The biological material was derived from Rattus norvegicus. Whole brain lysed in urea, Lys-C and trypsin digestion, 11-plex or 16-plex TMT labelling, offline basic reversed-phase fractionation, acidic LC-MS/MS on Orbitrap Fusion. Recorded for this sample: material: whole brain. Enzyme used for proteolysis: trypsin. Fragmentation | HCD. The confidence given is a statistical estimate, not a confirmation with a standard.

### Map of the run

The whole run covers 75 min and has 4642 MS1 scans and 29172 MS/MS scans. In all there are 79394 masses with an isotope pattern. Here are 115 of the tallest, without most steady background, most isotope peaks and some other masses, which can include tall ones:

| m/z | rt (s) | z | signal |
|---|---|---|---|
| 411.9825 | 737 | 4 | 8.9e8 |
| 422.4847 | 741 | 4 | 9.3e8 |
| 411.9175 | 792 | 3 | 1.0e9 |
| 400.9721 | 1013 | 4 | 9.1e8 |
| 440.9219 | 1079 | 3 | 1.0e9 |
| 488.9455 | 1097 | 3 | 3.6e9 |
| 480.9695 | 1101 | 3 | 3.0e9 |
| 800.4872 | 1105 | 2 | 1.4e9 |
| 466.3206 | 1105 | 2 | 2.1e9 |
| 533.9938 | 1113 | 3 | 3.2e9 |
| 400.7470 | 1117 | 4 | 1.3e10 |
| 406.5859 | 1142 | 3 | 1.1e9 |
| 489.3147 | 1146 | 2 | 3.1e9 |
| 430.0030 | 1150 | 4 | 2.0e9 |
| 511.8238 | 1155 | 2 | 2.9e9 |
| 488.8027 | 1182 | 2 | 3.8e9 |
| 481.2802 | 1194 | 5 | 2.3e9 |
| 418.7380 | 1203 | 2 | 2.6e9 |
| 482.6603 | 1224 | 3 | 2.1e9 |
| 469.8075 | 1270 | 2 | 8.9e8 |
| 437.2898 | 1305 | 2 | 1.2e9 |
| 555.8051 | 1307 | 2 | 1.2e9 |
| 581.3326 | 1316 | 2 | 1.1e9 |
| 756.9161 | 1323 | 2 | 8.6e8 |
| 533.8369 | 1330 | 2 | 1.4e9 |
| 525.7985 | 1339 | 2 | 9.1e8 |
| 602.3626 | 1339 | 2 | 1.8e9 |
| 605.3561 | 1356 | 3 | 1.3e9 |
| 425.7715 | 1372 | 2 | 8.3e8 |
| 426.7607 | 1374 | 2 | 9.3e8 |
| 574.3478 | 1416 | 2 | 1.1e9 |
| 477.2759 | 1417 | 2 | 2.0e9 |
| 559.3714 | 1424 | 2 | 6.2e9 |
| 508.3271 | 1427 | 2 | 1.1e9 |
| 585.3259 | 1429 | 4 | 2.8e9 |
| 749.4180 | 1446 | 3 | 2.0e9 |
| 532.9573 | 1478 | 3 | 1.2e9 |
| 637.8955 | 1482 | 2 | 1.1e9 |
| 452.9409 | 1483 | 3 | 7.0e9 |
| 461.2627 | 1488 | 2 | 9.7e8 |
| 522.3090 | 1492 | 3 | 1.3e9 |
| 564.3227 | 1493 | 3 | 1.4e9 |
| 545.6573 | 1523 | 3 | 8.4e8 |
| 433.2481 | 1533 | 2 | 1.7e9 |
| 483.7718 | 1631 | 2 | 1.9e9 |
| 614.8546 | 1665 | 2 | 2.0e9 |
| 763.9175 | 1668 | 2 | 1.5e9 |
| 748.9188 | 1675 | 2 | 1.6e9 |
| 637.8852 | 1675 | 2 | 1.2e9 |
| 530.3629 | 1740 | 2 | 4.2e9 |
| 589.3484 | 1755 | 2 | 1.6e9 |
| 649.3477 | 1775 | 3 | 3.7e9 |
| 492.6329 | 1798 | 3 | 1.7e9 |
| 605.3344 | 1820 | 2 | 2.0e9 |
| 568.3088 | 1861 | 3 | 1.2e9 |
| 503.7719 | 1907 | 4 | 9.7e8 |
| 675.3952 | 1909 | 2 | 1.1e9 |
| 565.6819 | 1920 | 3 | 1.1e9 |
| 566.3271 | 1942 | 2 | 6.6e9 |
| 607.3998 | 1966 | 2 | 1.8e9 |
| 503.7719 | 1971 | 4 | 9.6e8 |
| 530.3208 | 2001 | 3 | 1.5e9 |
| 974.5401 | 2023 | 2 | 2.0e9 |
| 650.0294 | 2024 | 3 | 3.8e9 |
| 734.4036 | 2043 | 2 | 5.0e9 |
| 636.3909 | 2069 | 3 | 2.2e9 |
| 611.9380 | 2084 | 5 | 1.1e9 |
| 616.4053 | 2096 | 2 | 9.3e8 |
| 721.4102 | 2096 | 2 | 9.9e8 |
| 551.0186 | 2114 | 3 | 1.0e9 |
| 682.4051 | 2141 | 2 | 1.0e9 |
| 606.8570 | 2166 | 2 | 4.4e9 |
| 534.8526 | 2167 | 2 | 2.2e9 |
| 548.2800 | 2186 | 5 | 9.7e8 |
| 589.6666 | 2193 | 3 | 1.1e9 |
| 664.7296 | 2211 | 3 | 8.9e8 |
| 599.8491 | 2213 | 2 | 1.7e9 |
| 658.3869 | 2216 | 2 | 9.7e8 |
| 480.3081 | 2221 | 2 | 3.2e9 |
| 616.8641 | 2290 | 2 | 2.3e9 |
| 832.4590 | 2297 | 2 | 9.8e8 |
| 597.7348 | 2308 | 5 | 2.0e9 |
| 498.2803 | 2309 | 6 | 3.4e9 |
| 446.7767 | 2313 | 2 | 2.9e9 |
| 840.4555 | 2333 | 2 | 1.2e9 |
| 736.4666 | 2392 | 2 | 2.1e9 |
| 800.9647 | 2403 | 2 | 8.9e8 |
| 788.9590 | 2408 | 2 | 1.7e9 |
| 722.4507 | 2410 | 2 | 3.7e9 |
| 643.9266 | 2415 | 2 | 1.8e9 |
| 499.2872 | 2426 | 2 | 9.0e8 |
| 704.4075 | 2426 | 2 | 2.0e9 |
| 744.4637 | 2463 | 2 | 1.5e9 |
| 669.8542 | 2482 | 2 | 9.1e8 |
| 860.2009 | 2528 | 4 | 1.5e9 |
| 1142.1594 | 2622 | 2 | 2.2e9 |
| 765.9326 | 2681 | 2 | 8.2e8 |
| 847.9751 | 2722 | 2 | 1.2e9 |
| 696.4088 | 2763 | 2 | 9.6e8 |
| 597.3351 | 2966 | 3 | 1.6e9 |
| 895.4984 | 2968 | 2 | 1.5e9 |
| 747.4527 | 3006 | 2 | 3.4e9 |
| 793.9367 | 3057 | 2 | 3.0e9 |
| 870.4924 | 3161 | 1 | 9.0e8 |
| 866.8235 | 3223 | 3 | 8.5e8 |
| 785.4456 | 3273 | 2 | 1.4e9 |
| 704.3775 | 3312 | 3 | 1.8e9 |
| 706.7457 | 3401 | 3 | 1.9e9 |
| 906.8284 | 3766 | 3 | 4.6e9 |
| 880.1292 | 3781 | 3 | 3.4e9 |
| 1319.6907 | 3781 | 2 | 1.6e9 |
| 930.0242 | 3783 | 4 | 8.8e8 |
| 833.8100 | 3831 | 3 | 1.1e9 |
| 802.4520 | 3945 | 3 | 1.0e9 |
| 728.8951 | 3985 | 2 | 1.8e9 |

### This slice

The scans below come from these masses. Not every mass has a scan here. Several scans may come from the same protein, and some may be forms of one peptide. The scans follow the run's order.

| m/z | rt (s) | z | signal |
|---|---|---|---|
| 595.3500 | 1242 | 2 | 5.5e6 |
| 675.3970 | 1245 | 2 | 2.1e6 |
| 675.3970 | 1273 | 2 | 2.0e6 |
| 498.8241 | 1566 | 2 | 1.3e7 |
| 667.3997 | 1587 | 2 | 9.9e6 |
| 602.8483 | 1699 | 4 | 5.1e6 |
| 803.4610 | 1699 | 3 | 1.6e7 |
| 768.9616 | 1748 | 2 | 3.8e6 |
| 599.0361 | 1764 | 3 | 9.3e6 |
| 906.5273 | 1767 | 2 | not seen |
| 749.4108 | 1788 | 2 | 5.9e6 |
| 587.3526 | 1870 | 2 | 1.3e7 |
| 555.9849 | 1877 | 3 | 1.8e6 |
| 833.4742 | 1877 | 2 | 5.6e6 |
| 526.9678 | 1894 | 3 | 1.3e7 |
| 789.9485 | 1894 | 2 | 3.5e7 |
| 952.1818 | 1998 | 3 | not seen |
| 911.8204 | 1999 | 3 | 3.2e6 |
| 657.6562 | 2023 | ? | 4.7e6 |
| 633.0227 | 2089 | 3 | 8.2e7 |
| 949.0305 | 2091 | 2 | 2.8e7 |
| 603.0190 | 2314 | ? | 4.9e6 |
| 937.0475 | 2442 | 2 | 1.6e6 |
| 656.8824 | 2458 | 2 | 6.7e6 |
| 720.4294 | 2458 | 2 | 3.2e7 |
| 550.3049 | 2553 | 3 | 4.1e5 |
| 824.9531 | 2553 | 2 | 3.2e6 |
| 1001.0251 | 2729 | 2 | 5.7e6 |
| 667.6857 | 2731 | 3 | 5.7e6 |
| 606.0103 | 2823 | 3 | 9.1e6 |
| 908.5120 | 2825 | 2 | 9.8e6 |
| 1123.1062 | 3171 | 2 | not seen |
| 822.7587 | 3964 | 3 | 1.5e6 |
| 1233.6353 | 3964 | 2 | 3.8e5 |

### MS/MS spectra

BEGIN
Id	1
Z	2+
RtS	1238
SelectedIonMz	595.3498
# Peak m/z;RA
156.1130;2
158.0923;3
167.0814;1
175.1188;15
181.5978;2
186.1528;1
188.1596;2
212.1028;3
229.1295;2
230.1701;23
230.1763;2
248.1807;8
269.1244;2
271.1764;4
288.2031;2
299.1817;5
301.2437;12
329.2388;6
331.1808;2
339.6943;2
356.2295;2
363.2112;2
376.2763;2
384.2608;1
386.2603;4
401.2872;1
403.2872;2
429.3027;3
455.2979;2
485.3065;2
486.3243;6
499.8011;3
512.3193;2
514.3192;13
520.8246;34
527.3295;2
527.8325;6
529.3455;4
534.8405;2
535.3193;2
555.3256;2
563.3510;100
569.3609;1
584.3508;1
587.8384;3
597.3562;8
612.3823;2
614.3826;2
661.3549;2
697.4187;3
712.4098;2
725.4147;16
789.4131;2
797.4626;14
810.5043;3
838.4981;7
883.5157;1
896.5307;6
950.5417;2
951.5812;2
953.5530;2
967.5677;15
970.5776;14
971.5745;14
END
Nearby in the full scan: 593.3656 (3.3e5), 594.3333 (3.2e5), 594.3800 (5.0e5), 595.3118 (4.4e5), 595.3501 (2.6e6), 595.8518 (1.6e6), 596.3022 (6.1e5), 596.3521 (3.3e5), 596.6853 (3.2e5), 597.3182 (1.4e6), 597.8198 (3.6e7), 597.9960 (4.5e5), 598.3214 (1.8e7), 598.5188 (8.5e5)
Assignments: 563.3510 parent-CH4SO++ | 230.1701 whole tag | 725.4147 b5-CH4SO+ | 175.1188 y1+ | 797.4626 y7-CH4SO+ | 514.3192 b3+ | 301.2437 a1+ | 597.3562 b4-CH4SO+ | 838.4981 b6-CH4SO+ | 486.3243 a3+ | 329.2388 b1+ | 386.2603 b2+ | 271.1764 y2-NH3+ | 529.3455 y4+ | 158.0923 y1-NH3+ | 789.4131 b5+ | 661.3549 b4+ | 288.2031 y2+ | 512.3193 y4-NH3+ | 951.5812 b7-CH4SO+ | 612.3823 y5-CH4SO+ | 384.2608 y3-NH3+ | 401.2872 y3+
Matches:
1. [TMT6plex]-VGQM[Oxidation]QILR - confident, 99%

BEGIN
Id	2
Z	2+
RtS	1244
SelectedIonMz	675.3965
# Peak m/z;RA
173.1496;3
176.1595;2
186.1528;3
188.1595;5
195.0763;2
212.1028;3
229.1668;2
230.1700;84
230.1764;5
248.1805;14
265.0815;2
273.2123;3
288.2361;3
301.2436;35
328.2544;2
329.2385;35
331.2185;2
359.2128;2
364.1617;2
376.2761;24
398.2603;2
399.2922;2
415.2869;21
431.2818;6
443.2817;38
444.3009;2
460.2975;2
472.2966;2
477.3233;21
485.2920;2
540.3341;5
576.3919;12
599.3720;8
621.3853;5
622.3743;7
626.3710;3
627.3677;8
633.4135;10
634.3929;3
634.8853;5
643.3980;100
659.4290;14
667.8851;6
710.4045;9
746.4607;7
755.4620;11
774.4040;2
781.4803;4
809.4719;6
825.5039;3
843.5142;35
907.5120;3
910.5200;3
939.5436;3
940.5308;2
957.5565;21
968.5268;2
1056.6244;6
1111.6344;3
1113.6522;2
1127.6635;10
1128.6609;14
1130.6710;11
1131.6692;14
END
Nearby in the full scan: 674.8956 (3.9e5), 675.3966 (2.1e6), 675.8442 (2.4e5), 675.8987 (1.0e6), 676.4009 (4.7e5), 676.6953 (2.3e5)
Assignments: 643.3980 parent-CH4SO++ | 230.1700 whole tag | 443.2817 b2+ | 301.2436 a1+ | 843.5142 y6-CH4SO+ | 329.2385 b1+ | 376.2761 y1+ | 957.5565 y7-CH4SO+ | 415.2869 a2+ | 477.3233 y2+ | 659.4290 y4-CH4SO+ | 576.3919 y3+ | 710.4045 b5-CH4SO+ | 627.3677 b4+ | 599.3720 a4+ | 746.4607 y5-CH4SO+ | 809.4719 b6-CH4SO+ | 540.3341 b3+ | 907.5120 y6+ | 910.5200 b7-CH4SO+ | 774.4040 b5+ | 460.2975 y2-NH3+
Matches:
1. [TMT6plex]-VNPSM[Oxidation]VTK[TMT6plex] - confident, 99%

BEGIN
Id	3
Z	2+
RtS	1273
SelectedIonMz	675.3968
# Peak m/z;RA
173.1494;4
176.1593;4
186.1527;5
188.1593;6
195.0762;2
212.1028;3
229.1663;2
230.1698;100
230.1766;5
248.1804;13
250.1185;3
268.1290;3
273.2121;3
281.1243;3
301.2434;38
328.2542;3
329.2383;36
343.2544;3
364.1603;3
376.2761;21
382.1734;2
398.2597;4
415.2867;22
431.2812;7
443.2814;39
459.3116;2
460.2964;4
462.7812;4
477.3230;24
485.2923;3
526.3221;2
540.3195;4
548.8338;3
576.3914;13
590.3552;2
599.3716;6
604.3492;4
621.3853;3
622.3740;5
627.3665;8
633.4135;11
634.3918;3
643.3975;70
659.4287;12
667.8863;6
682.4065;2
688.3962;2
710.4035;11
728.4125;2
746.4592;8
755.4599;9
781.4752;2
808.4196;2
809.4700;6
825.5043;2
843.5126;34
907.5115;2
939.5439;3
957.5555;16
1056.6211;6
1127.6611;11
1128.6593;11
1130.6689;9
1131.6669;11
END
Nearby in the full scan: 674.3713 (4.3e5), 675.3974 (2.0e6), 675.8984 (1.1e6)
Same precursor as scan 2 and at about the same time. Shared peaks include scan 2's b1+, b2+, b4+, y1+, y2+, y3+ and y6+.
Assignments: 230.1698 whole tag | 643.3975 parent-CH4SO++ | 443.2814 b2+ | 301.2434 a1+ | 329.2383 b1+ | 843.5126 y6-CH4SO+ | 477.3230 y2+ | 415.2867 a2+ | 376.2761 y1+ | 957.5555 y7-CH4SO+ | 576.3914 y3+ | 659.4287 y4-CH4SO+ | 710.4035 b5-CH4SO+ | 627.3665 b4+ | 746.4592 y5-CH4SO+ | 809.4700 b6-CH4SO+ | 599.3716 a4+ | 460.2964 y2-NH3+ | 907.5115 y6+ | 459.3116 y2-H2O+
Matches:
1. [TMT6plex]-VNPSM[Oxidation]VTK[TMT6plex] - confident, 99%

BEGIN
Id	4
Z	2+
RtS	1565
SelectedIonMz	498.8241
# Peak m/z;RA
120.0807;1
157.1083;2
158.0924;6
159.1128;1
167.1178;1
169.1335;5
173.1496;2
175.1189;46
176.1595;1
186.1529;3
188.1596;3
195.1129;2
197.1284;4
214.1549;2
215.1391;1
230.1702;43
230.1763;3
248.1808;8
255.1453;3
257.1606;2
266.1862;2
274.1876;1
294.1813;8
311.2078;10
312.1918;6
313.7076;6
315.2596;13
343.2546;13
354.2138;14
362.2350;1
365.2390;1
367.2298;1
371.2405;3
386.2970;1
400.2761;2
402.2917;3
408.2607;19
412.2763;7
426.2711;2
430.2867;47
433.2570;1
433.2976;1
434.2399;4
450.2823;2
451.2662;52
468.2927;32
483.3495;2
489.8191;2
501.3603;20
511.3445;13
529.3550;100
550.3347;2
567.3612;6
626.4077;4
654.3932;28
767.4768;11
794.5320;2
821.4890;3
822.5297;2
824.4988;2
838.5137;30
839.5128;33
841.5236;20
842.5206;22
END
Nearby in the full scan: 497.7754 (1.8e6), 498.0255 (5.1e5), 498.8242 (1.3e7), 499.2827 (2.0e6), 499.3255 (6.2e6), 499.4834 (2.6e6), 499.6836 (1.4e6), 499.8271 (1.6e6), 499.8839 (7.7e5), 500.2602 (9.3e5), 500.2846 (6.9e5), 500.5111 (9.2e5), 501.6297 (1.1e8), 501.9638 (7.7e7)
Assignments: 529.3550 b3+ | 451.2662 y4-NH3+ | 430.2867 b2+ | 175.1189 y1+ | 230.1702 whole tag | 468.2927 y4+ | 654.3932 y6+ | 501.3603 a3+ | 354.2138 y3-NH3+ | 511.3445 b3-H2O+ | 343.2546 b1+ | 315.2596 a1+ | 294.1813 internal VPP | 412.2763 b2-H2O+ | 158.0924 y1-NH3+ | 567.3612 y5+ | 169.1335 internal VP-CO | 197.1284 internal VP | 626.4077 b4+ | 371.2405 y3+ | 402.2917 a2+ | 489.8191 parent-H2O++ | 822.5297 b6+ | 195.1129 internal PP | 450.2823 y4-H2O+ | 794.5320 a6+ | 257.1606 y2-NH3+ | 550.3347 y5-NH3+ | 157.1083 y1-H2O+ | 274.1876 y2+ | 167.1178 internal PP-CO
Matches:
1. [TMT6plex]-ISVPPVR - confident, 99%

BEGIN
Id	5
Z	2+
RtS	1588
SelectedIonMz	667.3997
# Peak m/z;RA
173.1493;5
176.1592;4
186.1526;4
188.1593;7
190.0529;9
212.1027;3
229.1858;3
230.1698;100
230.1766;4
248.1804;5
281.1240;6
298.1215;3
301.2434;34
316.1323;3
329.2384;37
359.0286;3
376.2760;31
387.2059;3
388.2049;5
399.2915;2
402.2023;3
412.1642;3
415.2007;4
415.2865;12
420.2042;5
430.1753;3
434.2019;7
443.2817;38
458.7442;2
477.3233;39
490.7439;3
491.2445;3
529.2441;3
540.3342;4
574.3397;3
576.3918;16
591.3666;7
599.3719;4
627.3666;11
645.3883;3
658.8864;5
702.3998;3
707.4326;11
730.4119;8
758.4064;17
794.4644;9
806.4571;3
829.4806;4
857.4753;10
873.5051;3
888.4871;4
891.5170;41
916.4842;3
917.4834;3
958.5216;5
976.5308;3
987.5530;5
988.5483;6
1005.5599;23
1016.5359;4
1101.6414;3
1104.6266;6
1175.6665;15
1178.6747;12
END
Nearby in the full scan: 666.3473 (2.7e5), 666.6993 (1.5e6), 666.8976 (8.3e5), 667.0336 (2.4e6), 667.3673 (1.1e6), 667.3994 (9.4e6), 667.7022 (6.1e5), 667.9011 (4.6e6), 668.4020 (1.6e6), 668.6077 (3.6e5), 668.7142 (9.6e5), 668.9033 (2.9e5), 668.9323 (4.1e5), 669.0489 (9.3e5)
Compared with scan 2, the neutral mass is about 15.99 Da lighter. Recurring here: that scan's b1+, b2+, b3+, b4+, y1+, y2+ and y3+. Moved by the same mass: that scan's b5+ to 758.4064, y6+ to 891.5170.
Assignments: 230.1698 whole tag | 891.5170 y6+ | 477.3233 y2+ | 443.2817 b2+ | 329.2384 b1+ | 301.2434 a1+ | 376.2760 y1+ | 1005.5599 y7+ | 758.4064 b5+ | 576.3918 y3+ | 415.2865 a2+ | 627.3666 b4+ | 707.4326 y4+ | 857.4753 b6+ | 794.4644 y5+ | 730.4119 a5+ | 988.5483 y7-H2O+ iso1 | 987.5530 y7-H2O+ | 658.8864 parent-NH3++ | 958.5216 b7+ | 829.4806 a6+ | 540.3342 b3+ | 599.3719 a4+ | 415.2007 internal PSMV | 298.1215 internal PSM-H2O | 212.1027 internal NP | 316.1323 internal PSM | 430.1753 internal NPSM | 873.5051 y6-H2O+
Matches:
1. [TMT6plex]-VNPSMVTK[TMT6plex] - confident, 99%

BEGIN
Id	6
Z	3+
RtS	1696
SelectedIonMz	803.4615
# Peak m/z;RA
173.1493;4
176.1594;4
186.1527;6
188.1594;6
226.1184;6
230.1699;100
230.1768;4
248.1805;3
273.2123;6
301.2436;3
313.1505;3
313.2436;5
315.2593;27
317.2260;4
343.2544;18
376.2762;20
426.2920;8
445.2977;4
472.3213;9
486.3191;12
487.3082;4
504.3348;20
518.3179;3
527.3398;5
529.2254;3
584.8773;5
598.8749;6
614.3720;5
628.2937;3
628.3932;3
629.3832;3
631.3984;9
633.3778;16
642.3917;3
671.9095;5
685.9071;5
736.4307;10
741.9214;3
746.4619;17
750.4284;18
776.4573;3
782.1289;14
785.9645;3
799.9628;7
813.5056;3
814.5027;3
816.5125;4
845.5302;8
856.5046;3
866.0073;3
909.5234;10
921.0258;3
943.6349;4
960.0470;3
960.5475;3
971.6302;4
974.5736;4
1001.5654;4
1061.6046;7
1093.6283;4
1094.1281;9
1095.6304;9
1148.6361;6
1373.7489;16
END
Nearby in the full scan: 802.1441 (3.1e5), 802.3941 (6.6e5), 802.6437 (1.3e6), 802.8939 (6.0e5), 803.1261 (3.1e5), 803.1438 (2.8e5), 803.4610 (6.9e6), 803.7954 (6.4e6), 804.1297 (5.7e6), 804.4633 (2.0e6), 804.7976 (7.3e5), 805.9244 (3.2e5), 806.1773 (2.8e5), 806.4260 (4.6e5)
Assignments: 230.1699 whole tag | 315.2593 a1+ | 504.3348 y2+ | 376.2762 y1+ | 343.2544 b1+ | 746.4619 y4+ | 1373.7489 y10+ | 633.3778 y3+ | 782.1289 parent-CH4SO+++ | 909.5234 y12++ | 845.5302 y5+ | 426.2920 b2-CH4SO+ | 1061.6046 y7+ | 1148.6361 y8+ | 614.3720 b4-CH4SO+ | 527.3398 b3-CH4SO+ | 971.6302 b5-CH4SO+ | 974.5736 y6+ | 487.3082 y2-NH3+ | 960.5475 y13++ iso1 | 866.0073 y11++ | 313.1505 internal PQS | 529.2254 internal PQSSE | 628.2937 internal PQSSEV | 518.3179 b5++ | 960.0470 y13++
Matches:
1. [TMT6plex]-LM[Oxidation]TSK[TMT6plex]PQSSEVLEQK[TMT6plex] - confident, 99%

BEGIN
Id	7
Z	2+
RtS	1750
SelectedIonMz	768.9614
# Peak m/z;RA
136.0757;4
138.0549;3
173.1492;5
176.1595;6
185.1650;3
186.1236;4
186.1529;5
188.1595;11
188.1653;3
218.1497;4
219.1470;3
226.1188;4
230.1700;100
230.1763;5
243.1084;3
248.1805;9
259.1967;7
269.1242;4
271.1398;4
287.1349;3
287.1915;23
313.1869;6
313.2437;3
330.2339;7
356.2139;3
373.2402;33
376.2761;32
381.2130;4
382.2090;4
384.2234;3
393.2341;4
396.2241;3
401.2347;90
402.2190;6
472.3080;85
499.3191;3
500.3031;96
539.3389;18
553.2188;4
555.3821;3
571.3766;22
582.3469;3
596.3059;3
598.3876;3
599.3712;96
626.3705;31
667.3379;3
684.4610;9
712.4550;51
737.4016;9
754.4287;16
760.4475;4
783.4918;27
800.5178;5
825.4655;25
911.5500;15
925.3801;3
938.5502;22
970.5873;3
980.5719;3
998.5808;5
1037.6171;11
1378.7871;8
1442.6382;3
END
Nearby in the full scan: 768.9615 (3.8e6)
Assignments: 230.1700 whole tag | 500.3031 b3+ | 599.3712 b4+ | 401.2347 b2+ | 472.3080 a3+ | 712.4550 b5+ | 373.2402 a2+ | 376.2761 y1+ | 626.3705 y3+ | 783.4918 b6+ | 825.4655 y5+ | 287.1915 b1+ | 571.3766 a4+ | 938.5502 y6+ | 539.3389 y2+ | 754.4287 y4+ | 911.5500 b7+ | 1037.6171 y7+ | 684.4610 a5+ | 737.4016 y4-NH3+ | 259.1967 a1+ | 313.1869 internal NVV | 998.5808 b8+ | 760.4475 parent-NH3++ | 136.0757 imm Y | 269.1242 internal AQS-H2O | 582.3469 b4-NH3+ | 970.5873 a8+ | 287.1349 internal AQS | 980.5719 b8-H2O+
Matches:
1. [TMT6plex]-GNVVLAQSYK[TMT6plex] - confident, 99%

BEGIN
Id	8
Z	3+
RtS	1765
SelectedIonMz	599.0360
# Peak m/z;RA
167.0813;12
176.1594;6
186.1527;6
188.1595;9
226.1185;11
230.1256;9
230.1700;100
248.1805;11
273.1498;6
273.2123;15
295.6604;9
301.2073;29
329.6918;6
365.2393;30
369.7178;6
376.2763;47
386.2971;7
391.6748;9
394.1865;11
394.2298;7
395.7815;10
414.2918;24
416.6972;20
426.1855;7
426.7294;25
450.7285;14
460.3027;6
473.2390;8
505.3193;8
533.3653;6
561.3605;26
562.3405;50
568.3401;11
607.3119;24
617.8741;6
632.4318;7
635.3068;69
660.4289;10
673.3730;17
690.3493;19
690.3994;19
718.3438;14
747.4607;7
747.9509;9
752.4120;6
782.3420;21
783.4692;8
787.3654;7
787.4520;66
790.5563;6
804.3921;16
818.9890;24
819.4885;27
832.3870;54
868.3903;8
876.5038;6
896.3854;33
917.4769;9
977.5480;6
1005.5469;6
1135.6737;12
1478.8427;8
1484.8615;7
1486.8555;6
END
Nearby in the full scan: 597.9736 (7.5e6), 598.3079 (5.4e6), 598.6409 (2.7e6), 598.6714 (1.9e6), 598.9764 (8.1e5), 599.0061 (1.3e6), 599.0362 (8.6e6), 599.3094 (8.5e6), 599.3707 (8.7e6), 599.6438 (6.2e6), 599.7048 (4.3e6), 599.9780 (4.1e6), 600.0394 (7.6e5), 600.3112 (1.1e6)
Assignments: 230.1700 whole tag | 376.2763 y1+ | 301.2073 b1+ | 561.3605 b3+ | 414.2918 b2+ | 673.3730 internal EEGK[TMT6plex] | 273.2123 a1+ | 1135.6737 y6+ | 568.3401 y6++ | 660.4289 b4+ | 395.7815 y3++ | 747.9509 y9++ | 386.2971 a2+ | 747.4607 b5+ | 632.4318 a4+ | 617.8741 y7++ | 977.5480 a7+ | 1005.5469 b7+ | 533.3653 a3+ | 790.5563 y3+ | 460.3027 y4++ | 876.5038 b6+
Matches:
1. [TMT6plex]-ALFVSEEGK[TMT6plex]K[TMT6plex] - confident, 99%

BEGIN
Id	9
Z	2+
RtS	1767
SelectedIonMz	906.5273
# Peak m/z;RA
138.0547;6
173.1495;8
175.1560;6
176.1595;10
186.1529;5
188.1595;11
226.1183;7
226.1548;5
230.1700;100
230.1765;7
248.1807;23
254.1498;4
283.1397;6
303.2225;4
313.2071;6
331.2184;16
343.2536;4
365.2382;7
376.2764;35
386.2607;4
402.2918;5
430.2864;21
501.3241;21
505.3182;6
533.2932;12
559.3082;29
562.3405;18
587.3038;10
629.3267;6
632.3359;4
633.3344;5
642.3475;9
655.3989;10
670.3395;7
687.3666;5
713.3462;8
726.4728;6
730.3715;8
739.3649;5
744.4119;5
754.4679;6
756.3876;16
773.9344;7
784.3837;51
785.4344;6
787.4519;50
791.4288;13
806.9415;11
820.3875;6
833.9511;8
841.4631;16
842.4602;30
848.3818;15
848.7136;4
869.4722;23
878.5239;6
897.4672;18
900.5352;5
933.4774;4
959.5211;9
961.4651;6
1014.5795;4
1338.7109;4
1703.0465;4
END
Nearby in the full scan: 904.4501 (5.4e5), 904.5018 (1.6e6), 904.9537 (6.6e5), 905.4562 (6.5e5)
Assignments: 230.1700 whole tag | 376.2764 y1+ | 430.2864 b2+ | 501.3241 b3+ | 331.2184 b1+ | 791.4288 y5+ | 655.3989 b5+ | 959.5211 y7+ | 726.4728 a6+ | 754.4679 b6+ | 402.2918 a2+ | 303.2225 a1+
Matches:
1. [TMT6plex]-TVAPGVVPAPC[Carbamidomethyl]ASK[TMT6plex] - confident, 99%

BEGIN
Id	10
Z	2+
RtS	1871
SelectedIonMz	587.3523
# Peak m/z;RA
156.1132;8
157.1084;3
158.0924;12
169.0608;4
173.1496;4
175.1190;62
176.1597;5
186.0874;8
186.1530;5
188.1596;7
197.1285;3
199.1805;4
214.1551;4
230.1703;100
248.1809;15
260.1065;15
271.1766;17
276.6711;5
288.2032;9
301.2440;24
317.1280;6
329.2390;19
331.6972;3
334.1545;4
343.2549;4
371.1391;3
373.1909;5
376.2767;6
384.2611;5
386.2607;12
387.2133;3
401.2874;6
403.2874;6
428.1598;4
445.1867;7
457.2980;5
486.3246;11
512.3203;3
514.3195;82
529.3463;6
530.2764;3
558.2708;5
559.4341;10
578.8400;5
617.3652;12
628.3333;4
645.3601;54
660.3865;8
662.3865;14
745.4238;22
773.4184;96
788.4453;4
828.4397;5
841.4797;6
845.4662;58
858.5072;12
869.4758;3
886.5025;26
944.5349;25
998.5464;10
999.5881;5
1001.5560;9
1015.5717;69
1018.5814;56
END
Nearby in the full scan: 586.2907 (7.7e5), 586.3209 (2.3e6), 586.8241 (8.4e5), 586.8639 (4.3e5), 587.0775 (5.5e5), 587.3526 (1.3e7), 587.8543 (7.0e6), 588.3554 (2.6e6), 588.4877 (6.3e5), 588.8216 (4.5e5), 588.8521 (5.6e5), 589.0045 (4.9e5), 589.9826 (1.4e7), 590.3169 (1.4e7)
Against scan 1, this peptide measures about 15.99 Da lighter. Recurring here: that scan's b1+, b2+, b3+, y1+, y2+, y3+ and y4+. Moved by the same mass: that scan's b4+ to 645.3601, b5+ to 773.4184.
Assignments: 230.1703 whole tag | 773.4184 b5+ | 514.3195 b3+ | 175.1190 y1+ | 845.4662 y7+ | 645.3601 b4+ | 886.5025 b6+ | 301.2440 a1+ | 745.4238 a5+ | 329.2390 b1+ | 271.1766 y2-NH3+ | 260.1065 internal QM | 617.3652 a4+ | 858.5072 a6+ | 158.0924 y1-NH3+ | 386.2607 b2+ | 486.3246 a3+ | 288.2032 y2+ | 186.0874 internal GQ | 660.3865 y5+ | 445.1867 internal GQMQ | 529.3463 y4+ | 401.2874 y3+ | 317.1280 internal GQM | 373.1909 internal MQI | 999.5881 b7+ | 384.2611 y3-NH3+ | 578.8400 parent-NH3++ | 828.4397 y7-NH3+ | 788.4453 y6+ | 628.3333 b4-NH3+ | 869.4758 b6-NH3+ | 512.3203 y4-NH3+ | 157.1084 y1-H2O+
Matches:
1. [TMT6plex]-VGQMQILR - confident, 99%

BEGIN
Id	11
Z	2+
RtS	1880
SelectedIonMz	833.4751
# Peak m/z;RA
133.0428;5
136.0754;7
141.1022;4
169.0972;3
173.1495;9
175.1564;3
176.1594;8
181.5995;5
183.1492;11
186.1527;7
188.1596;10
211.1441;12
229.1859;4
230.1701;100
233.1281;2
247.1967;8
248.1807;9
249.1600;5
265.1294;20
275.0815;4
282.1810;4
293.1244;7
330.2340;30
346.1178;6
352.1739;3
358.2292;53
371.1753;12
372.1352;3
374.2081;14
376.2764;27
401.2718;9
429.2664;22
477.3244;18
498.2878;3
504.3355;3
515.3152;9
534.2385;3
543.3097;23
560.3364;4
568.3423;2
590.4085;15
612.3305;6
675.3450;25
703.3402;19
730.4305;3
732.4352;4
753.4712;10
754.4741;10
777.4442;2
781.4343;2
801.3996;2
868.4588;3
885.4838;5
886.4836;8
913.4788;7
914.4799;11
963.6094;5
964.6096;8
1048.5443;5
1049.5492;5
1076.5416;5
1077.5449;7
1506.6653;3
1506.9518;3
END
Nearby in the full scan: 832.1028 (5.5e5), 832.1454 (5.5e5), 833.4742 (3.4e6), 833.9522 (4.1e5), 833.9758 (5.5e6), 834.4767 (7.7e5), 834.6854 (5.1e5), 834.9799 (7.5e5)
Assignments: 230.1701 whole tag | 358.2292 b1+ | 330.2340 a1+ | 376.2764 y1+ | 675.3450 a4+ | 543.3097 b3+ | 429.2664 b2+ | 703.3402 b4+ | 477.3244 y2+ | 590.4085 y3+ | 374.2081 internal PLY | 371.1753 internal C[Carbamidomethyl]PL | 753.4712 y4+ | 515.3152 a3+ | 401.2718 a2+ | 913.4788 b6+ | 136.0754 imm Y | 346.1178 internal ANC[Carbamidomethyl] | 1049.5492 a7+ iso1 | 1048.5443 a7+ | 963.6094 y6+ | 1076.5416 b7+ | 133.0428 imm C(cam) | 885.4838 a6+ | 372.1352 internal NC[Carbamidomethyl]P | 534.2385 internal C[Carbamidomethyl]PLY
Matches:
1. [TMT6plex]-QANC[Carbamidomethyl]PLYITK[TMT6plex] - confident, 99%

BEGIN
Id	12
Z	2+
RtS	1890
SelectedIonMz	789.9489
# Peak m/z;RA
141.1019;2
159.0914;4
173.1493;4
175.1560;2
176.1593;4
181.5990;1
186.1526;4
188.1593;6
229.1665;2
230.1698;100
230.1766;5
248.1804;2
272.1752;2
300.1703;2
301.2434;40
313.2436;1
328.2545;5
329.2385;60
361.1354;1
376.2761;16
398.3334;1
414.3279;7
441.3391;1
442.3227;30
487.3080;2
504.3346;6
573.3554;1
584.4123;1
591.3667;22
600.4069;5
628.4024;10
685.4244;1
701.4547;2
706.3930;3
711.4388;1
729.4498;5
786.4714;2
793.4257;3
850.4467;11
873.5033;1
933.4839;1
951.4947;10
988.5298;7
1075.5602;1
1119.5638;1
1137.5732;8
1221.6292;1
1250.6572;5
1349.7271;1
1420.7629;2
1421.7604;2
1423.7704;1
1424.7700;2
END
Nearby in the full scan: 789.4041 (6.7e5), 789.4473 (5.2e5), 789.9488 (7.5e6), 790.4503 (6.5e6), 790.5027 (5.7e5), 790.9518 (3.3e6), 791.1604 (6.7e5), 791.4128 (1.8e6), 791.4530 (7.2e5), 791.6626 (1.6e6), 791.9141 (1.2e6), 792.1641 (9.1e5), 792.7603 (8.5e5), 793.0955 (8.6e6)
Assignments: 230.1698 whole tag | 329.2385 b1+ | 301.2434 a1+ | 442.3227 b2+ | 591.3667 y3+ | 376.2761 y1+ | 850.4467 y6+ | 628.4024 b3+ | 951.4947 y7+ | 1137.5732 y8+ | 414.3279 a2+ | 988.5298 b7+ | 504.3346 y2+ | 1250.6572 y9+ | 600.4069 a3+ | 729.4498 b4+ | 159.0914 imm W | 706.3930 y4+ | 793.4257 y5+ | 786.4714 b5+ | 487.3080 y2-NH3+ | 701.4547 a4+ | 300.1703 internal IW | 272.1752 internal IW-CO | 1075.5602 b8+ | 573.3554 y3-H2O+ | 933.4839 y7-H2O+ | 361.1354 internal TGSD | 873.5033 b6+ | 711.4388 b4-H2O+ | 1119.5638 y8-H2O+
Matches:
1. [TMT6plex]-VIWTGSDSQK[TMT6plex] - confident, 99%

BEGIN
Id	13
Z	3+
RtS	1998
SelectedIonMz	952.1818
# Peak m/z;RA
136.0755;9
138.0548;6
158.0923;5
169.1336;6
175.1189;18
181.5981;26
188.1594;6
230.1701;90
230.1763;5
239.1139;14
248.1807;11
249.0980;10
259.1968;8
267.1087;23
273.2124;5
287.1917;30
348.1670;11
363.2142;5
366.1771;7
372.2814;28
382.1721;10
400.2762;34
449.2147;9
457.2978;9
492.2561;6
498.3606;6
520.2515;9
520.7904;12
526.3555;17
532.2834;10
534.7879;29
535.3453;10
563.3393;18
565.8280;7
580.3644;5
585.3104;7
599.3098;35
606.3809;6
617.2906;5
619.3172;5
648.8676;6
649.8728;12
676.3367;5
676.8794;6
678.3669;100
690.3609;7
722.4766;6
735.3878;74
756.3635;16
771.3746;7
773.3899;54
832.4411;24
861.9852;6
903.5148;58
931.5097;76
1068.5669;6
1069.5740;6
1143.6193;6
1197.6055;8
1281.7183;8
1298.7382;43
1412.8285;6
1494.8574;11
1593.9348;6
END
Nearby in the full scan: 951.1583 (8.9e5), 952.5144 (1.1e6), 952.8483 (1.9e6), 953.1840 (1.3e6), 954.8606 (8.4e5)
Assignments: 678.3669 b4+ | 230.1701 whole tag | 931.5097 b7+ | 735.3878 b5+ | 903.5148 a7+ | 773.3899 y8+ | 1298.7382 y11+ | 599.3098 b9++ | 400.2762 b2+ | 287.1917 b1+ | 534.7879 b8++ | 372.2814 a2+ | 832.4411 b6+ | 267.1087 internal HE | 175.1189 y1+ | 563.3393 b3+ | 526.3555 internal PAK[TMT6plex] | 756.3635 y8-NH3+ | 239.1139 internal HE-CO | 649.8728 y11++ | 1494.8574 y13-CH4SO+ | 348.1670 internal VHE-H2O | 535.3453 a3+ | 249.0980 internal HE-H2O | 532.2834 y5+ | 136.0755 imm Y | 1197.6055 b9+ | 1281.7183 y11-NH3+ | 259.1968 a1+ | 366.1771 internal VHE | 565.8280 y9++ | 1069.5740 b8+ iso1 | 1068.5669 b8+ | 1593.9348 y14-CH4SO+ | 619.3172 y6+ | 676.3367 y7+ | 158.0923 y1-NH3+
Matches:
1. [TMT6plex]-GLYDGPVHEVM[Oxidation]LPAK[TMT6plex]PGSGTQAR - confident, 99%

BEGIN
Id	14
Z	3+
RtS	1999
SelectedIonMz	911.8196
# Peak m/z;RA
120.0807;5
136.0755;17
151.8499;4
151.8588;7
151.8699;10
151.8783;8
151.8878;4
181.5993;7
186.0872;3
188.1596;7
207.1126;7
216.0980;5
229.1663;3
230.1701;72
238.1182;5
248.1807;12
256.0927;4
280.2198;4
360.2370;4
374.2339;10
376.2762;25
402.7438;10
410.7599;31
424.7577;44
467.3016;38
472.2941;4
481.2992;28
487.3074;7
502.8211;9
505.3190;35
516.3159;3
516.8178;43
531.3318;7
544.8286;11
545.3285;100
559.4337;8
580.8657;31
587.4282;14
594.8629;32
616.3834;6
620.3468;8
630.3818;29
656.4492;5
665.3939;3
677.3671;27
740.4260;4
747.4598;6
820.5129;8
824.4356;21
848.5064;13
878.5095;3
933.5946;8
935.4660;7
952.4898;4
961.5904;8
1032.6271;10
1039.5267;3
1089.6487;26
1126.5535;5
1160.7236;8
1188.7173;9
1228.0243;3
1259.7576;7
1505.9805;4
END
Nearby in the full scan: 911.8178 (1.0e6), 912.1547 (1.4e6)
Assignments: 545.3285 b6++ | 230.1701 whole tag | 424.7577 b3++ | 516.8178 b5++ | 505.3190 y2+ | 594.8629 b7++ | 630.3818 b8++ | 481.2992 b4++ | 677.3671 y4+ | 1089.6487 b6+ | 376.2762 y1+ | 824.4356 y5+ | 136.0755 imm Y | 587.4282 b1+ | 848.5064 b3+ | 1032.6271 b5+ | 374.2339 b2++ | 1188.7173 b7+ | 933.5946 a4+ | 1160.7236 a7+ | 559.4337 a1+ | 961.5904 b4+ | 620.3468 y3+ | 820.5129 a3+ | 1259.7576 b8+ | 487.3074 y2-H2O+ | 935.4660 y6-NH3+ | 747.4598 b2+ | 216.0980 internal QS | 1126.5535 y8+ | 120.0807 imm F | 740.4260 b10++ | 472.2941 b4-H2O++ | 952.4898 y6+ | 186.0872 internal GQ | 1039.5267 y7+
Matches:
1. [TMT6plex]-K[TMT6plex]C[Carbamidomethyl]TIAGVAYGQSSQFGDEK[TMT6plex] - confident, 99%

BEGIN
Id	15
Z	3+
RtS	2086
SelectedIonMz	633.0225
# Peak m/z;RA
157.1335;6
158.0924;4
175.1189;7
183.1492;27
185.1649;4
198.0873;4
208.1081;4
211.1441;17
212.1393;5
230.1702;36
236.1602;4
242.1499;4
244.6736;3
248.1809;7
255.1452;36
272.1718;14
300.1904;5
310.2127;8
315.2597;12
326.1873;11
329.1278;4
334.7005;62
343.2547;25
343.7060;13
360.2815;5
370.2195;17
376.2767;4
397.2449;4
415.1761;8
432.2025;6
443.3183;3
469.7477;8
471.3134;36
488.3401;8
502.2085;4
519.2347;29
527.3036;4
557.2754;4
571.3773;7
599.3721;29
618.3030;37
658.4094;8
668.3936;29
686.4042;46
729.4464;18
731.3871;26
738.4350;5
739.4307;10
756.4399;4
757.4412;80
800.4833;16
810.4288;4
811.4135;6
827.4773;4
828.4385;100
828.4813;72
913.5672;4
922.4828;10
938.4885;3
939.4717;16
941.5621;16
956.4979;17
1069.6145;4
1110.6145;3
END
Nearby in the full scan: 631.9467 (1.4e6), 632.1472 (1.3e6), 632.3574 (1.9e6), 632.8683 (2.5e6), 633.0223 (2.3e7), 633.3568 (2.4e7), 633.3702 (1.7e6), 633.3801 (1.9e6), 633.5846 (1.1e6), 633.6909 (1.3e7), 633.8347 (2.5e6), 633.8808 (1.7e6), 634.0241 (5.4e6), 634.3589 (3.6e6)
Assignments: 828.4385 y7+ | 757.4412 b5+ | 828.4813 b6+ | 686.4042 b4+ | 618.3030 y5+ | 471.3134 b2+ | 230.1702 whole tag | 255.1452 y2-NH3+ | 519.2347 y4+ | 668.3936 b4-H2O+ | 599.3721 b3+ | 183.1492 internal PL-CO | 731.3871 y6+ | 343.2547 b1+ | 729.4464 a5+ | 211.1441 internal PL | 956.4979 y8+ | 939.4717 y8-NH3+ | 800.4833 a6+ | 941.5621 b7+ | 272.1718 y2+ | 315.2597 a1+ | 739.4307 b5-H2O+ | 310.2127 internal PLV | 658.4094 a4+ | 415.1761 y3-NH3+ | 469.7477 y8-H2O++ | 175.1189 y1+ | 571.3773 a3+ | 811.4135 y7-NH3+ | 432.2025 y3+ | 300.1904 internal LVS | 1069.6145 b8+ | 810.4288 y7-H2O+ | 242.1499 internal IQ | 397.2449 internal PLVS | 502.2085 y4-NH3+ | 557.2754 internal PLVSC[Carbamidomethyl] | 158.0924 y1-NH3+ | 913.5672 a7+ | 443.3183 a2+ | 938.4885 y8-H2O+
Matches:
1. [TMT6plex]-LQQSAAIQPLVSC[Carbamidomethyl]PR - confident, 99%

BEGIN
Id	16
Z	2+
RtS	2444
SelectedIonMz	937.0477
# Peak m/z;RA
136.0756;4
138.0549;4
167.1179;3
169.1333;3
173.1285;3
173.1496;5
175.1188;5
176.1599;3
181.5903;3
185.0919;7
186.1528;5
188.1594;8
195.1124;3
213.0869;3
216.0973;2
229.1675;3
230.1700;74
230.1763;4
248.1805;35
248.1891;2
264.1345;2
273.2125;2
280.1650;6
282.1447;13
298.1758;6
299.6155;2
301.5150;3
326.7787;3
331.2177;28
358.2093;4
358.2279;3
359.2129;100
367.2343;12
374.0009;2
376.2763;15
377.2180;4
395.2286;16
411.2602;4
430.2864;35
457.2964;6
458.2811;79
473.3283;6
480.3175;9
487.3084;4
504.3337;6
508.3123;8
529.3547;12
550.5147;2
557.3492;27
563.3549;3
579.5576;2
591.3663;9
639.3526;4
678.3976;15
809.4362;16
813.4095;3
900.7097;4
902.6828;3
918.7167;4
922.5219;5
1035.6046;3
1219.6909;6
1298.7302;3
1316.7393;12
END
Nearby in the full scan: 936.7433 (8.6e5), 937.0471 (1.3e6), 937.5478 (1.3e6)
Assignments: 359.2129 b1+ | 458.2811 b2+ | 230.1700 whole tag | 430.2864 a2+ | 331.2177 a1+ | 557.3492 b3+ | 809.4362 y5+ | 395.2286 internal PPSI | 376.2763 y1+ | 678.3976 y4+ | 282.1447 internal PPS | 1316.7393 y10+ | 529.3547 a3+ | 591.3663 y3+ | 508.3123 internal PPSII | 185.0919 internal PS | 280.1650 internal PSI-H2O | 298.1758 internal PSI | 504.3337 y2+ | 1219.6909 y9+ | 922.5219 y6+ | 639.3526 internal PPSIIM | 411.2602 internal PSII | 487.3084 y2-NH3+ | 195.1124 internal PP | 167.1179 internal PP-CO | 1035.6046 y7+ | 1298.7302 y10-H2O+ | 264.1345 internal PPS-H2O | 216.0973 internal SQ
Matches:
1. [TMT6plex]-EVVPPSIIMSSQK[TMT6plex] - confident, 99%

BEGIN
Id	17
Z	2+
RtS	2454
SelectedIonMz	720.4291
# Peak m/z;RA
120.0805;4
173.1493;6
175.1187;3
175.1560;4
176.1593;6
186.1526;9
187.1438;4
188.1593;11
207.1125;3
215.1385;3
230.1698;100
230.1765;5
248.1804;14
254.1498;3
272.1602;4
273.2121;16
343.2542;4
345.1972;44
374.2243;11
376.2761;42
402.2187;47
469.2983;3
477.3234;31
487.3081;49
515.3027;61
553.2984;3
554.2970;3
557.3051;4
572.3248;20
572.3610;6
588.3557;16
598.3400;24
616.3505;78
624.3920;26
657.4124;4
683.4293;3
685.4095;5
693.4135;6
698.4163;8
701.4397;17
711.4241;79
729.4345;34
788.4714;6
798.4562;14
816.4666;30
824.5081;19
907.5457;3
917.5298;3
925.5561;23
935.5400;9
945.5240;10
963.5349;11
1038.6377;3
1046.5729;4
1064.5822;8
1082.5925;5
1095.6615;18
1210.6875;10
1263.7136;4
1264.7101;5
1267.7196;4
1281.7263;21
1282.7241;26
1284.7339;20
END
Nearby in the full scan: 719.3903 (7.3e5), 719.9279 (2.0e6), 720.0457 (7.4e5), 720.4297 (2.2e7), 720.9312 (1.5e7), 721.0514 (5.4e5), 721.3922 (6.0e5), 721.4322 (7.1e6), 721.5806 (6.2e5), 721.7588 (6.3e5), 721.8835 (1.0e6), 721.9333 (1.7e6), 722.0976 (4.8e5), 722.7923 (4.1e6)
Assignments: 230.1698 whole tag | 711.4241 y4+ | 616.3505 b4+ | 515.3027 b3+ | 487.3081 a3+ | 402.2187 b2+ | 345.1972 b1+ | 376.2761 y1+ | 729.4345 b5+ | 477.3234 y2+ | 816.4666 b6+ | 624.3920 y3+ | 598.3400 b4-H2O+ | 925.5561 y6+ | 824.5081 y5+ | 1095.6615 y8+ | 701.4397 a5+ | 588.3557 a4+ | 798.4562 b6-H2O+ | 963.5349 b7+ | 374.2243 a2+ | 945.5240 b7-H2O+ | 935.5400 a7+ | 1064.5822 b8+ | 693.4135 y4-H2O+ | 788.4714 a6+ | 1046.5729 b8-H2O+ | 120.0805 imm F | 187.1438 internal LT-CO | 272.1602 internal GLT | 1038.6377 y7+ | 254.1498 internal GLT-H2O | 215.1385 internal LT | 907.5457 y6-H2O+
Matches:
1. [TMT6plex]-DGLTISFTK[TMT6plex] - confident, 99%

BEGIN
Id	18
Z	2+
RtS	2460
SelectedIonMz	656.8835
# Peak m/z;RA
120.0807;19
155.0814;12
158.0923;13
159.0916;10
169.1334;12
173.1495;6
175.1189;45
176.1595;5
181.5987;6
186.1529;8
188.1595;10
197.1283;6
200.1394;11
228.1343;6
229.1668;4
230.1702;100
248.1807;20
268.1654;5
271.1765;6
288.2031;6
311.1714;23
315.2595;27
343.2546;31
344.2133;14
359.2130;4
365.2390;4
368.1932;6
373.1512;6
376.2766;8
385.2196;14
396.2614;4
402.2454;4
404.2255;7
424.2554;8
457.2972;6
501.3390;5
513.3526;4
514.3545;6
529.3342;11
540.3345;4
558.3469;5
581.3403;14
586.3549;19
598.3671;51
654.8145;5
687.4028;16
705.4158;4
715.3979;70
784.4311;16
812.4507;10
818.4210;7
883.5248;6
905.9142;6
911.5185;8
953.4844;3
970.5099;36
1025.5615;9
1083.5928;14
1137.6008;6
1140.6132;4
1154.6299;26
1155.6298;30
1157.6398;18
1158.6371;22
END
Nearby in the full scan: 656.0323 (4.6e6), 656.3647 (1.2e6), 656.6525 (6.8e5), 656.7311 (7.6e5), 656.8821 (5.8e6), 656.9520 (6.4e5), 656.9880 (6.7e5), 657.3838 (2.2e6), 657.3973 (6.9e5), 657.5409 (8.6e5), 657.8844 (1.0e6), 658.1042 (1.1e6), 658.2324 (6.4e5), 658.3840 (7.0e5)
Assignments: 230.1702 whole tag | 715.3979 b4+ | 598.3671 y5+ | 175.1189 y1+ | 970.5099 y8+ | 343.2546 b1+ | 315.2595 a1+ | 311.1714 internal PVN | 586.3549 b3+ | 784.4311 y7+ | 687.4028 a4+ | 581.3403 y5-NH3+ | 385.2196 y3-NH3+ | 158.0923 y1-NH3+ | 169.1334 internal PV-CO | 200.1394 internal NL-CO | 529.3342 b2+ | 812.4507 b5+ | 159.0916 imm W | 1025.5615 b7+ | 911.5185 b6+ | 424.2554 internal PVNL | 197.1283 internal PV | 228.1343 internal NL | 373.1512 internal WGE | 288.2031 y2+ | 271.1765 y2-NH3+ | 883.5248 a6+ | 501.3390 a2+ | 402.2454 y3+ | 953.4844 y8-NH3+
Matches:
1. [TMT6plex]-LWGEPVNLR - confident, 99%

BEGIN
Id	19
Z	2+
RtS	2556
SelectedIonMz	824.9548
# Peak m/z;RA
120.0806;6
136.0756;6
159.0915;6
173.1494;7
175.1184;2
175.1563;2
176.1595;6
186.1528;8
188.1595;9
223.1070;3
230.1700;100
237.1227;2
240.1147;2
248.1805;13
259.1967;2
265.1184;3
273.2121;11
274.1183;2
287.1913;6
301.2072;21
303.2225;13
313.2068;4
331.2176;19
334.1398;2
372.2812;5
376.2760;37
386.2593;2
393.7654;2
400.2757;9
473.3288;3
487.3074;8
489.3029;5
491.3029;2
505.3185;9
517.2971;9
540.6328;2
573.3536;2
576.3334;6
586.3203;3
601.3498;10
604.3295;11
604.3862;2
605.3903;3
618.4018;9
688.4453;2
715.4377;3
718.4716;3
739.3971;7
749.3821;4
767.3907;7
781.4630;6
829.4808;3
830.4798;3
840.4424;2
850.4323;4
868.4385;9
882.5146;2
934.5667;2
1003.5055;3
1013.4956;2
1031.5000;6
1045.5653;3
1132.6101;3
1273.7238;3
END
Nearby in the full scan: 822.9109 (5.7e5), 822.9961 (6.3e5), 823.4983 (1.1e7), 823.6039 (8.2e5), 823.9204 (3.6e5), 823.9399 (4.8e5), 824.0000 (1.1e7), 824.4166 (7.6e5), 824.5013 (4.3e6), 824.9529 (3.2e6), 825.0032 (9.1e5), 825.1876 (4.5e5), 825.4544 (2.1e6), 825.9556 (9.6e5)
Assignments: 230.1700 whole tag | 376.2760 y1+ | 331.2176 b1+ | 303.2225 a1+ | 604.3295 b3+ | 618.4018 y3+ | 868.4385 b5+ | 517.2971 b2+ | 505.3185 y2+ | 487.3074 y2-H2O+ | 739.3971 a4+ | 767.3907 b4+ | 1031.5000 b6+ | 136.0756 imm Y | 159.0915 imm W | 576.3334 a3+ | 781.4630 y4+ | 489.3029 a2+ | 749.3821 b4-H2O+ | 850.4323 b5-H2O+ | 586.3203 b3-H2O+ | 1132.6101 y7+ | 1003.5055 a6+ | 1013.4956 b6-H2O+ | 882.5146 y5+ | 840.4424 a5+
Matches:
1. [TMT6plex]-TWSYTYLEK[TMT6plex] - confident, 99%

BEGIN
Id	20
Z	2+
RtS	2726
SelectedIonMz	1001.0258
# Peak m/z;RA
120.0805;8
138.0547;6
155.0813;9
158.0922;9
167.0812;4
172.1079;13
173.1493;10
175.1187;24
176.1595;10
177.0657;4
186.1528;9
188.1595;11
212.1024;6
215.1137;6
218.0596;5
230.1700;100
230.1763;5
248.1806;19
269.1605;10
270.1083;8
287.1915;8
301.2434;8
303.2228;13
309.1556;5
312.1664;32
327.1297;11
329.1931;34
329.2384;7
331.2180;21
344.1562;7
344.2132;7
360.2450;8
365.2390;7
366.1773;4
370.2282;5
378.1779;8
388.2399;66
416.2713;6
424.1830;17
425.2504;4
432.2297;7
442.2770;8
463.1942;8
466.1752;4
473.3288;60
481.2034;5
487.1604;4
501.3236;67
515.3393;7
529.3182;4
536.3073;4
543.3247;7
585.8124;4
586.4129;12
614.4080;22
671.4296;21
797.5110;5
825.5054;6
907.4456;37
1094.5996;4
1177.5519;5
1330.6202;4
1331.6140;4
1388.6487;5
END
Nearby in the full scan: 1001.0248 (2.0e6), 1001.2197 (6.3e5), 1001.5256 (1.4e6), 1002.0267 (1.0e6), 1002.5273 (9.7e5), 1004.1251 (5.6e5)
Assignments: 230.1700 whole tag | 501.3236 b3+ | 388.2399 b2+ | 473.3288 a3+ | 907.4456 y8+ | 329.1931 y3+ | 312.1664 y3-NH3+ | 175.1187 y1+ | 614.4080 b4+ | 671.4296 b5+ | 331.2180 b1+ | 424.1830 internal PGPGD | 303.2228 a1+ | 586.4129 a4+ | 327.1297 internal GPGD | 158.0922 y1-NH3+ | 155.0813 internal GP | 270.1083 internal PGD | 442.2770 y4+ | 120.0805 imm F | 360.2450 a2+ | 543.3247 y5+ | 825.5054 b7+ | 212.1024 internal GPG | 215.1137 y2-NH3+ | 481.2034 internal PGPGDG | 309.1556 internal GPGP | 797.5110 a7+ | 218.0596 internal GC[Carbamidomethyl] | 370.2282 b2-H2O+ | 466.1752 internal GC[Carbamidomethyl]FT | 1331.6140 y13+ iso1 | 1094.5996 b10+ | 1330.6202 y13+ | 487.1604 internal PGDGC[Carbamidomethyl] | 425.2504 y4-NH3+
Matches:
1. [TMT6plex]-TGLLGPGPGDGC[Carbamidomethyl]FTLPGR - confident, 99%

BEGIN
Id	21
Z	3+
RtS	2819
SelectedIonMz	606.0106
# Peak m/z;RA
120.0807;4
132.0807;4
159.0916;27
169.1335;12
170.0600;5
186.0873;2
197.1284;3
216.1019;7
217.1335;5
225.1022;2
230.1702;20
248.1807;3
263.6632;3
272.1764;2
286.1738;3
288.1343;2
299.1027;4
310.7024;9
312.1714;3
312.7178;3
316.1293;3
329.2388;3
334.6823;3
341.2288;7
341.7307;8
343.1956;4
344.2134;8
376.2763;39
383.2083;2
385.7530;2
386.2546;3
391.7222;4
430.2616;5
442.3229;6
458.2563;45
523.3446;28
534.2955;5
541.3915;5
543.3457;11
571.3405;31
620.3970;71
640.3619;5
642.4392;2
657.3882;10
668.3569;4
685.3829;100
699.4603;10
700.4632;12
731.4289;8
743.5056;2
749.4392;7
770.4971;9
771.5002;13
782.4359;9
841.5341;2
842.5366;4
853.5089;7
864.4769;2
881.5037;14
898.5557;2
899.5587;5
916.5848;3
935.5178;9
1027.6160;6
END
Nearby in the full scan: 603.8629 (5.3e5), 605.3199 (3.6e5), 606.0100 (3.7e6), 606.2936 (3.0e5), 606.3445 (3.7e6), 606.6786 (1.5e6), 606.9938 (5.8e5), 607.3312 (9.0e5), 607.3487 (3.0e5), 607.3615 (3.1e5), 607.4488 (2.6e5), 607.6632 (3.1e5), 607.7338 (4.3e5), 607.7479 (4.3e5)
Assignments: 685.3829 b4+ | 620.3970 y3+ | 458.2563 b2+ | 376.2763 y1+ | 571.3405 b3+ | 523.3446 y2+ | 159.0916 imm W | 230.1702 whole tag | 881.5037 b6+ | 169.1335 internal PV-CO | 543.3457 a3+ | 657.3882 a4+ | 935.5178 y5+ | 782.4359 b5+ | 310.7024 y3++ | 731.4289 y4-H2O+ | 344.2134 b1+ | 853.5089 a6+ | 749.4392 y4+ | 430.2616 a2+ | 120.0807 imm F | 668.3569 b4-NH3+ | 197.1284 internal PV | 316.1293 internal WE | 864.4769 b6-NH3+ | 288.1343 internal WE-CO | 383.2083 internal PVW
Matches:
1. [TMT6plex]-NNLNPVWEPFK[TMT6plex] - confident, 99%

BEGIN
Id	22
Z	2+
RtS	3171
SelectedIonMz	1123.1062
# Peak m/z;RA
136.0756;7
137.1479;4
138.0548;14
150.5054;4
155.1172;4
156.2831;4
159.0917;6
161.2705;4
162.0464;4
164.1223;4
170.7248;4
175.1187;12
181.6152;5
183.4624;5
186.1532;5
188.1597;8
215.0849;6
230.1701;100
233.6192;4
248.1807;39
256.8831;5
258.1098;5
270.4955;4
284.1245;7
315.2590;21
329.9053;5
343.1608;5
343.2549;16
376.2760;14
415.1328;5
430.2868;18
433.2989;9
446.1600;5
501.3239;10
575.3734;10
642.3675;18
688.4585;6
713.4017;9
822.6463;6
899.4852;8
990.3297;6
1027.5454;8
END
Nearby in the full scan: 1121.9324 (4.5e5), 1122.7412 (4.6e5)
Assignments: 230.1701 whole tag | 315.2590 a1+ | 430.2868 b2+ | 642.3675 b4+ | 343.2549 b1+ | 376.2760 y1+ | 575.3734 y3+ | 713.4017 b5+ | 899.4852 b6+ | 1027.5454 b7+ | 284.1245 internal PDA | 159.0917 imm W | 688.4585 y4+
Matches:
1. [TMT6plex]-ISPDAWQVC[Carbamidomethyl]AEALAQK[TMT6plex] - confident, 99%

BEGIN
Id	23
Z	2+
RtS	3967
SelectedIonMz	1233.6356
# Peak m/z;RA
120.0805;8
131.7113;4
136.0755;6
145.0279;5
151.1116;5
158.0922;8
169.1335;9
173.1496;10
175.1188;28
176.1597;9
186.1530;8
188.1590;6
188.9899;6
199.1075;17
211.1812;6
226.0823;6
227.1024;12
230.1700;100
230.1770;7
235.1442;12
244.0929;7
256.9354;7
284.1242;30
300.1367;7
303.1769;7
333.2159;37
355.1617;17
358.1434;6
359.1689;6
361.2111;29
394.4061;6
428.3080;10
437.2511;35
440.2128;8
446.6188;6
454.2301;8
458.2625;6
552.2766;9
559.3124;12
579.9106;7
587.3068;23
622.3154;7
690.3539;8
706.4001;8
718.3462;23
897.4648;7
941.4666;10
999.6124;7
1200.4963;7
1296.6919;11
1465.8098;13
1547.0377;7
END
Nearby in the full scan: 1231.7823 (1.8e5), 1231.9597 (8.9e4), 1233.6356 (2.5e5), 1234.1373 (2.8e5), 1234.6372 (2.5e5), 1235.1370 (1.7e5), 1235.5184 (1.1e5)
Assignments: 230.1700 whole tag | 333.2159 a1+ | 437.2511 y3+ | 284.1242 internal PAD | 361.2111 b1+ | 175.1188 y1+ | 718.3462 b4+ | 587.3068 b3+ | 355.1617 internal PADA | 1465.8098 y13+ | 559.3124 a3+ | 941.4666 y7+ | 552.2766 y4+ | 690.3539 a4+ | 158.0922 y1-NH3+ | 120.0805 imm F | 454.2301 internal PADAV | 300.1367 internal MPA | 458.2625 b2+ | 358.1434 internal PEM | 136.0755 imm Y
Matches:
1. [TMT6plex]-MPEMPADAVGALLFLEDYVR - probable, 90%

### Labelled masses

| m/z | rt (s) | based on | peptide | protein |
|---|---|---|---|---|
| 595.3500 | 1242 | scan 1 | [TMT6plex]-VGQM[Oxidation]QILR | WASH complex subunit 5 (A6HRM1) |
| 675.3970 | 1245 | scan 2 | [TMT6plex]-VNPSM[Oxidation]VTK[TMT6plex] | WASH complex subunit 5 (A6HRM1) |
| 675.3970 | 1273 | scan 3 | [TMT6plex]-VNPSM[Oxidation]VTK[TMT6plex] | WASH complex subunit 5 (A6HRM1) |
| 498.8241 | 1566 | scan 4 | [TMT6plex]-ISVPPVR | Dpysl4 |
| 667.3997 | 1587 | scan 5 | [TMT6plex]-VNPSMVTK[TMT6plex] | WASH complex subunit 5 (A6HRM1) |
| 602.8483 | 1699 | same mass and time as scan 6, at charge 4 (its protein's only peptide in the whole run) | [TMT6plex]-LM[Oxidation]TSK[TMT6plex]PQSSEVLEQK[TMT6plex] | Ndufv3 (rests on one peptide) |
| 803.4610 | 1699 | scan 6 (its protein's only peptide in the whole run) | [TMT6plex]-LM[Oxidation]TSK[TMT6plex]PQSSEVLEQK[TMT6plex] | Ndufv3 (rests on one peptide) |
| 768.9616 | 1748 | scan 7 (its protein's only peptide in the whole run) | [TMT6plex]-GNVVLAQSYK[TMT6plex] | Akr1c19 (rests on one peptide) |
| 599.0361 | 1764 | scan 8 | [TMT6plex]-ALFVSEEGK[TMT6plex]K[TMT6plex] | Complement C2 (Q7TP05) |
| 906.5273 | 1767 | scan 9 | [TMT6plex]-TVAPGVVPAPC[Carbamidomethyl]ASK[TMT6plex] | Cpne7 |
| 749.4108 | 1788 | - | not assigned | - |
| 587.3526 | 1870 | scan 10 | [TMT6plex]-VGQMQILR | WASH complex subunit 5 (A6HRM1) |
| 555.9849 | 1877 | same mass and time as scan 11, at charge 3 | [TMT6plex]-QANC[Carbamidomethyl]PLYITK[TMT6plex] | Dpysl4 |
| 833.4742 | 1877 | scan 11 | [TMT6plex]-QANC[Carbamidomethyl]PLYITK[TMT6plex] | Dpysl4 |
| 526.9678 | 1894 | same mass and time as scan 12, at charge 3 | [TMT6plex]-VIWTGSDSQK[TMT6plex] | Rabggta |
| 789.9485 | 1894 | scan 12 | [TMT6plex]-VIWTGSDSQK[TMT6plex] | Rabggta |
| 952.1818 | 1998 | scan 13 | [TMT6plex]-GLYDGPVHEVM[Oxidation]LPAK[TMT6plex]PGSGTQAR | Dpysl4 |
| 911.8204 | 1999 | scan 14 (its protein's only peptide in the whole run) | [TMT6plex]-K[TMT6plex]C[Carbamidomethyl]TIAGVAYGQSSQFGDEK[TMT6plex] | Atp8a1 (rests on one peptide) |
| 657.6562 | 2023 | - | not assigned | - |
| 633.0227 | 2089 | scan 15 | [TMT6plex]-LQQSAAIQPLVSC[Carbamidomethyl]PR | Rabggta |
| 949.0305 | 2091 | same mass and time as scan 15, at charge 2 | [TMT6plex]-LQQSAAIQPLVSC[Carbamidomethyl]PR | Rabggta |
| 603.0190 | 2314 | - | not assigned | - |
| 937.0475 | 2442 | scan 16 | [TMT6plex]-EVVPPSIIMSSQK[TMT6plex] | Ndufa7 |
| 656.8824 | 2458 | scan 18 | [TMT6plex]-LWGEPVNLR | Usp9x |
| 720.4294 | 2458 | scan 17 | [TMT6plex]-DGLTISFTK[TMT6plex] | Usp9x |
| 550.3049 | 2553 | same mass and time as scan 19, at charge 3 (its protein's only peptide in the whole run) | [TMT6plex]-TWSYTYLEK[TMT6plex] | Tenm3 (rests on one peptide) |
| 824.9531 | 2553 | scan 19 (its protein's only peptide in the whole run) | [TMT6plex]-TWSYTYLEK[TMT6plex] | Tenm3 (rests on one peptide) |
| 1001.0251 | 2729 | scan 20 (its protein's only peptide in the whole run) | [TMT6plex]-TGLLGPGPGDGC[Carbamidomethyl]FTLPGR | Arvcf (rests on one peptide) |
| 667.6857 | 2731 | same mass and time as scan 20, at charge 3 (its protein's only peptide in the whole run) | [TMT6plex]-TGLLGPGPGDGC[Carbamidomethyl]FTLPGR | Arvcf (rests on one peptide) |
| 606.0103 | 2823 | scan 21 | [TMT6plex]-NNLNPVWEPFK[TMT6plex] | Cpne7 |
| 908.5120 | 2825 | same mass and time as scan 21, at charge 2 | [TMT6plex]-NNLNPVWEPFK[TMT6plex] | Cpne7 |
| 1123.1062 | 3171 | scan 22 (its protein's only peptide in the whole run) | [TMT6plex]-ISPDAWQVC[Carbamidomethyl]AEALAQK[TMT6plex] | Xpot (rests on one peptide) |
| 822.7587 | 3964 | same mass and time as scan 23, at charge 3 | [TMT6plex]-MPEMPADAVGALLFLEDYVR | WASH complex subunit 5 (A6HRM1) |
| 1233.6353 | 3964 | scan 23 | [TMT6plex]-MPEMPADAVGALLFLEDYVR | WASH complex subunit 5 (A6HRM1) |

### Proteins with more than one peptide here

- Scans 1, 2, 3, 5, 10 and 23: 3 peptides of WASH complex subunit 5 (rCG_59552, A6HRM1). These scans cover residues 281-288, 658-665 and 822-841 of its 866 residues.
- Scans 4, 11 and 13: 3 peptides of Dihydropyrimidinase-related protein 4 (Dpysl4, Q62951). These scans cover residues 237-246, 489-511 and 518-524 of its 564 residues.
- Scans 9 and 21: 2 peptides of Copine-7 (Cpne7, H1UBN0). These scans cover residues 8-21 and 199-209 of its 556 residues.
- Scans 12 and 15: 2 peptides of Geranylgeranyl transferase type-2 subunit alpha (Rabggta, Q08602). These scans cover residues 320-329 and 520-534 of its 567 residues.
- Scans 17 and 18: 2 peptides of ubiquitinyl hydrolase 1 (Usp9x, A0A0G2K2C7). These scans cover residues 122-130 and 1678-1686 of its 2559 residues.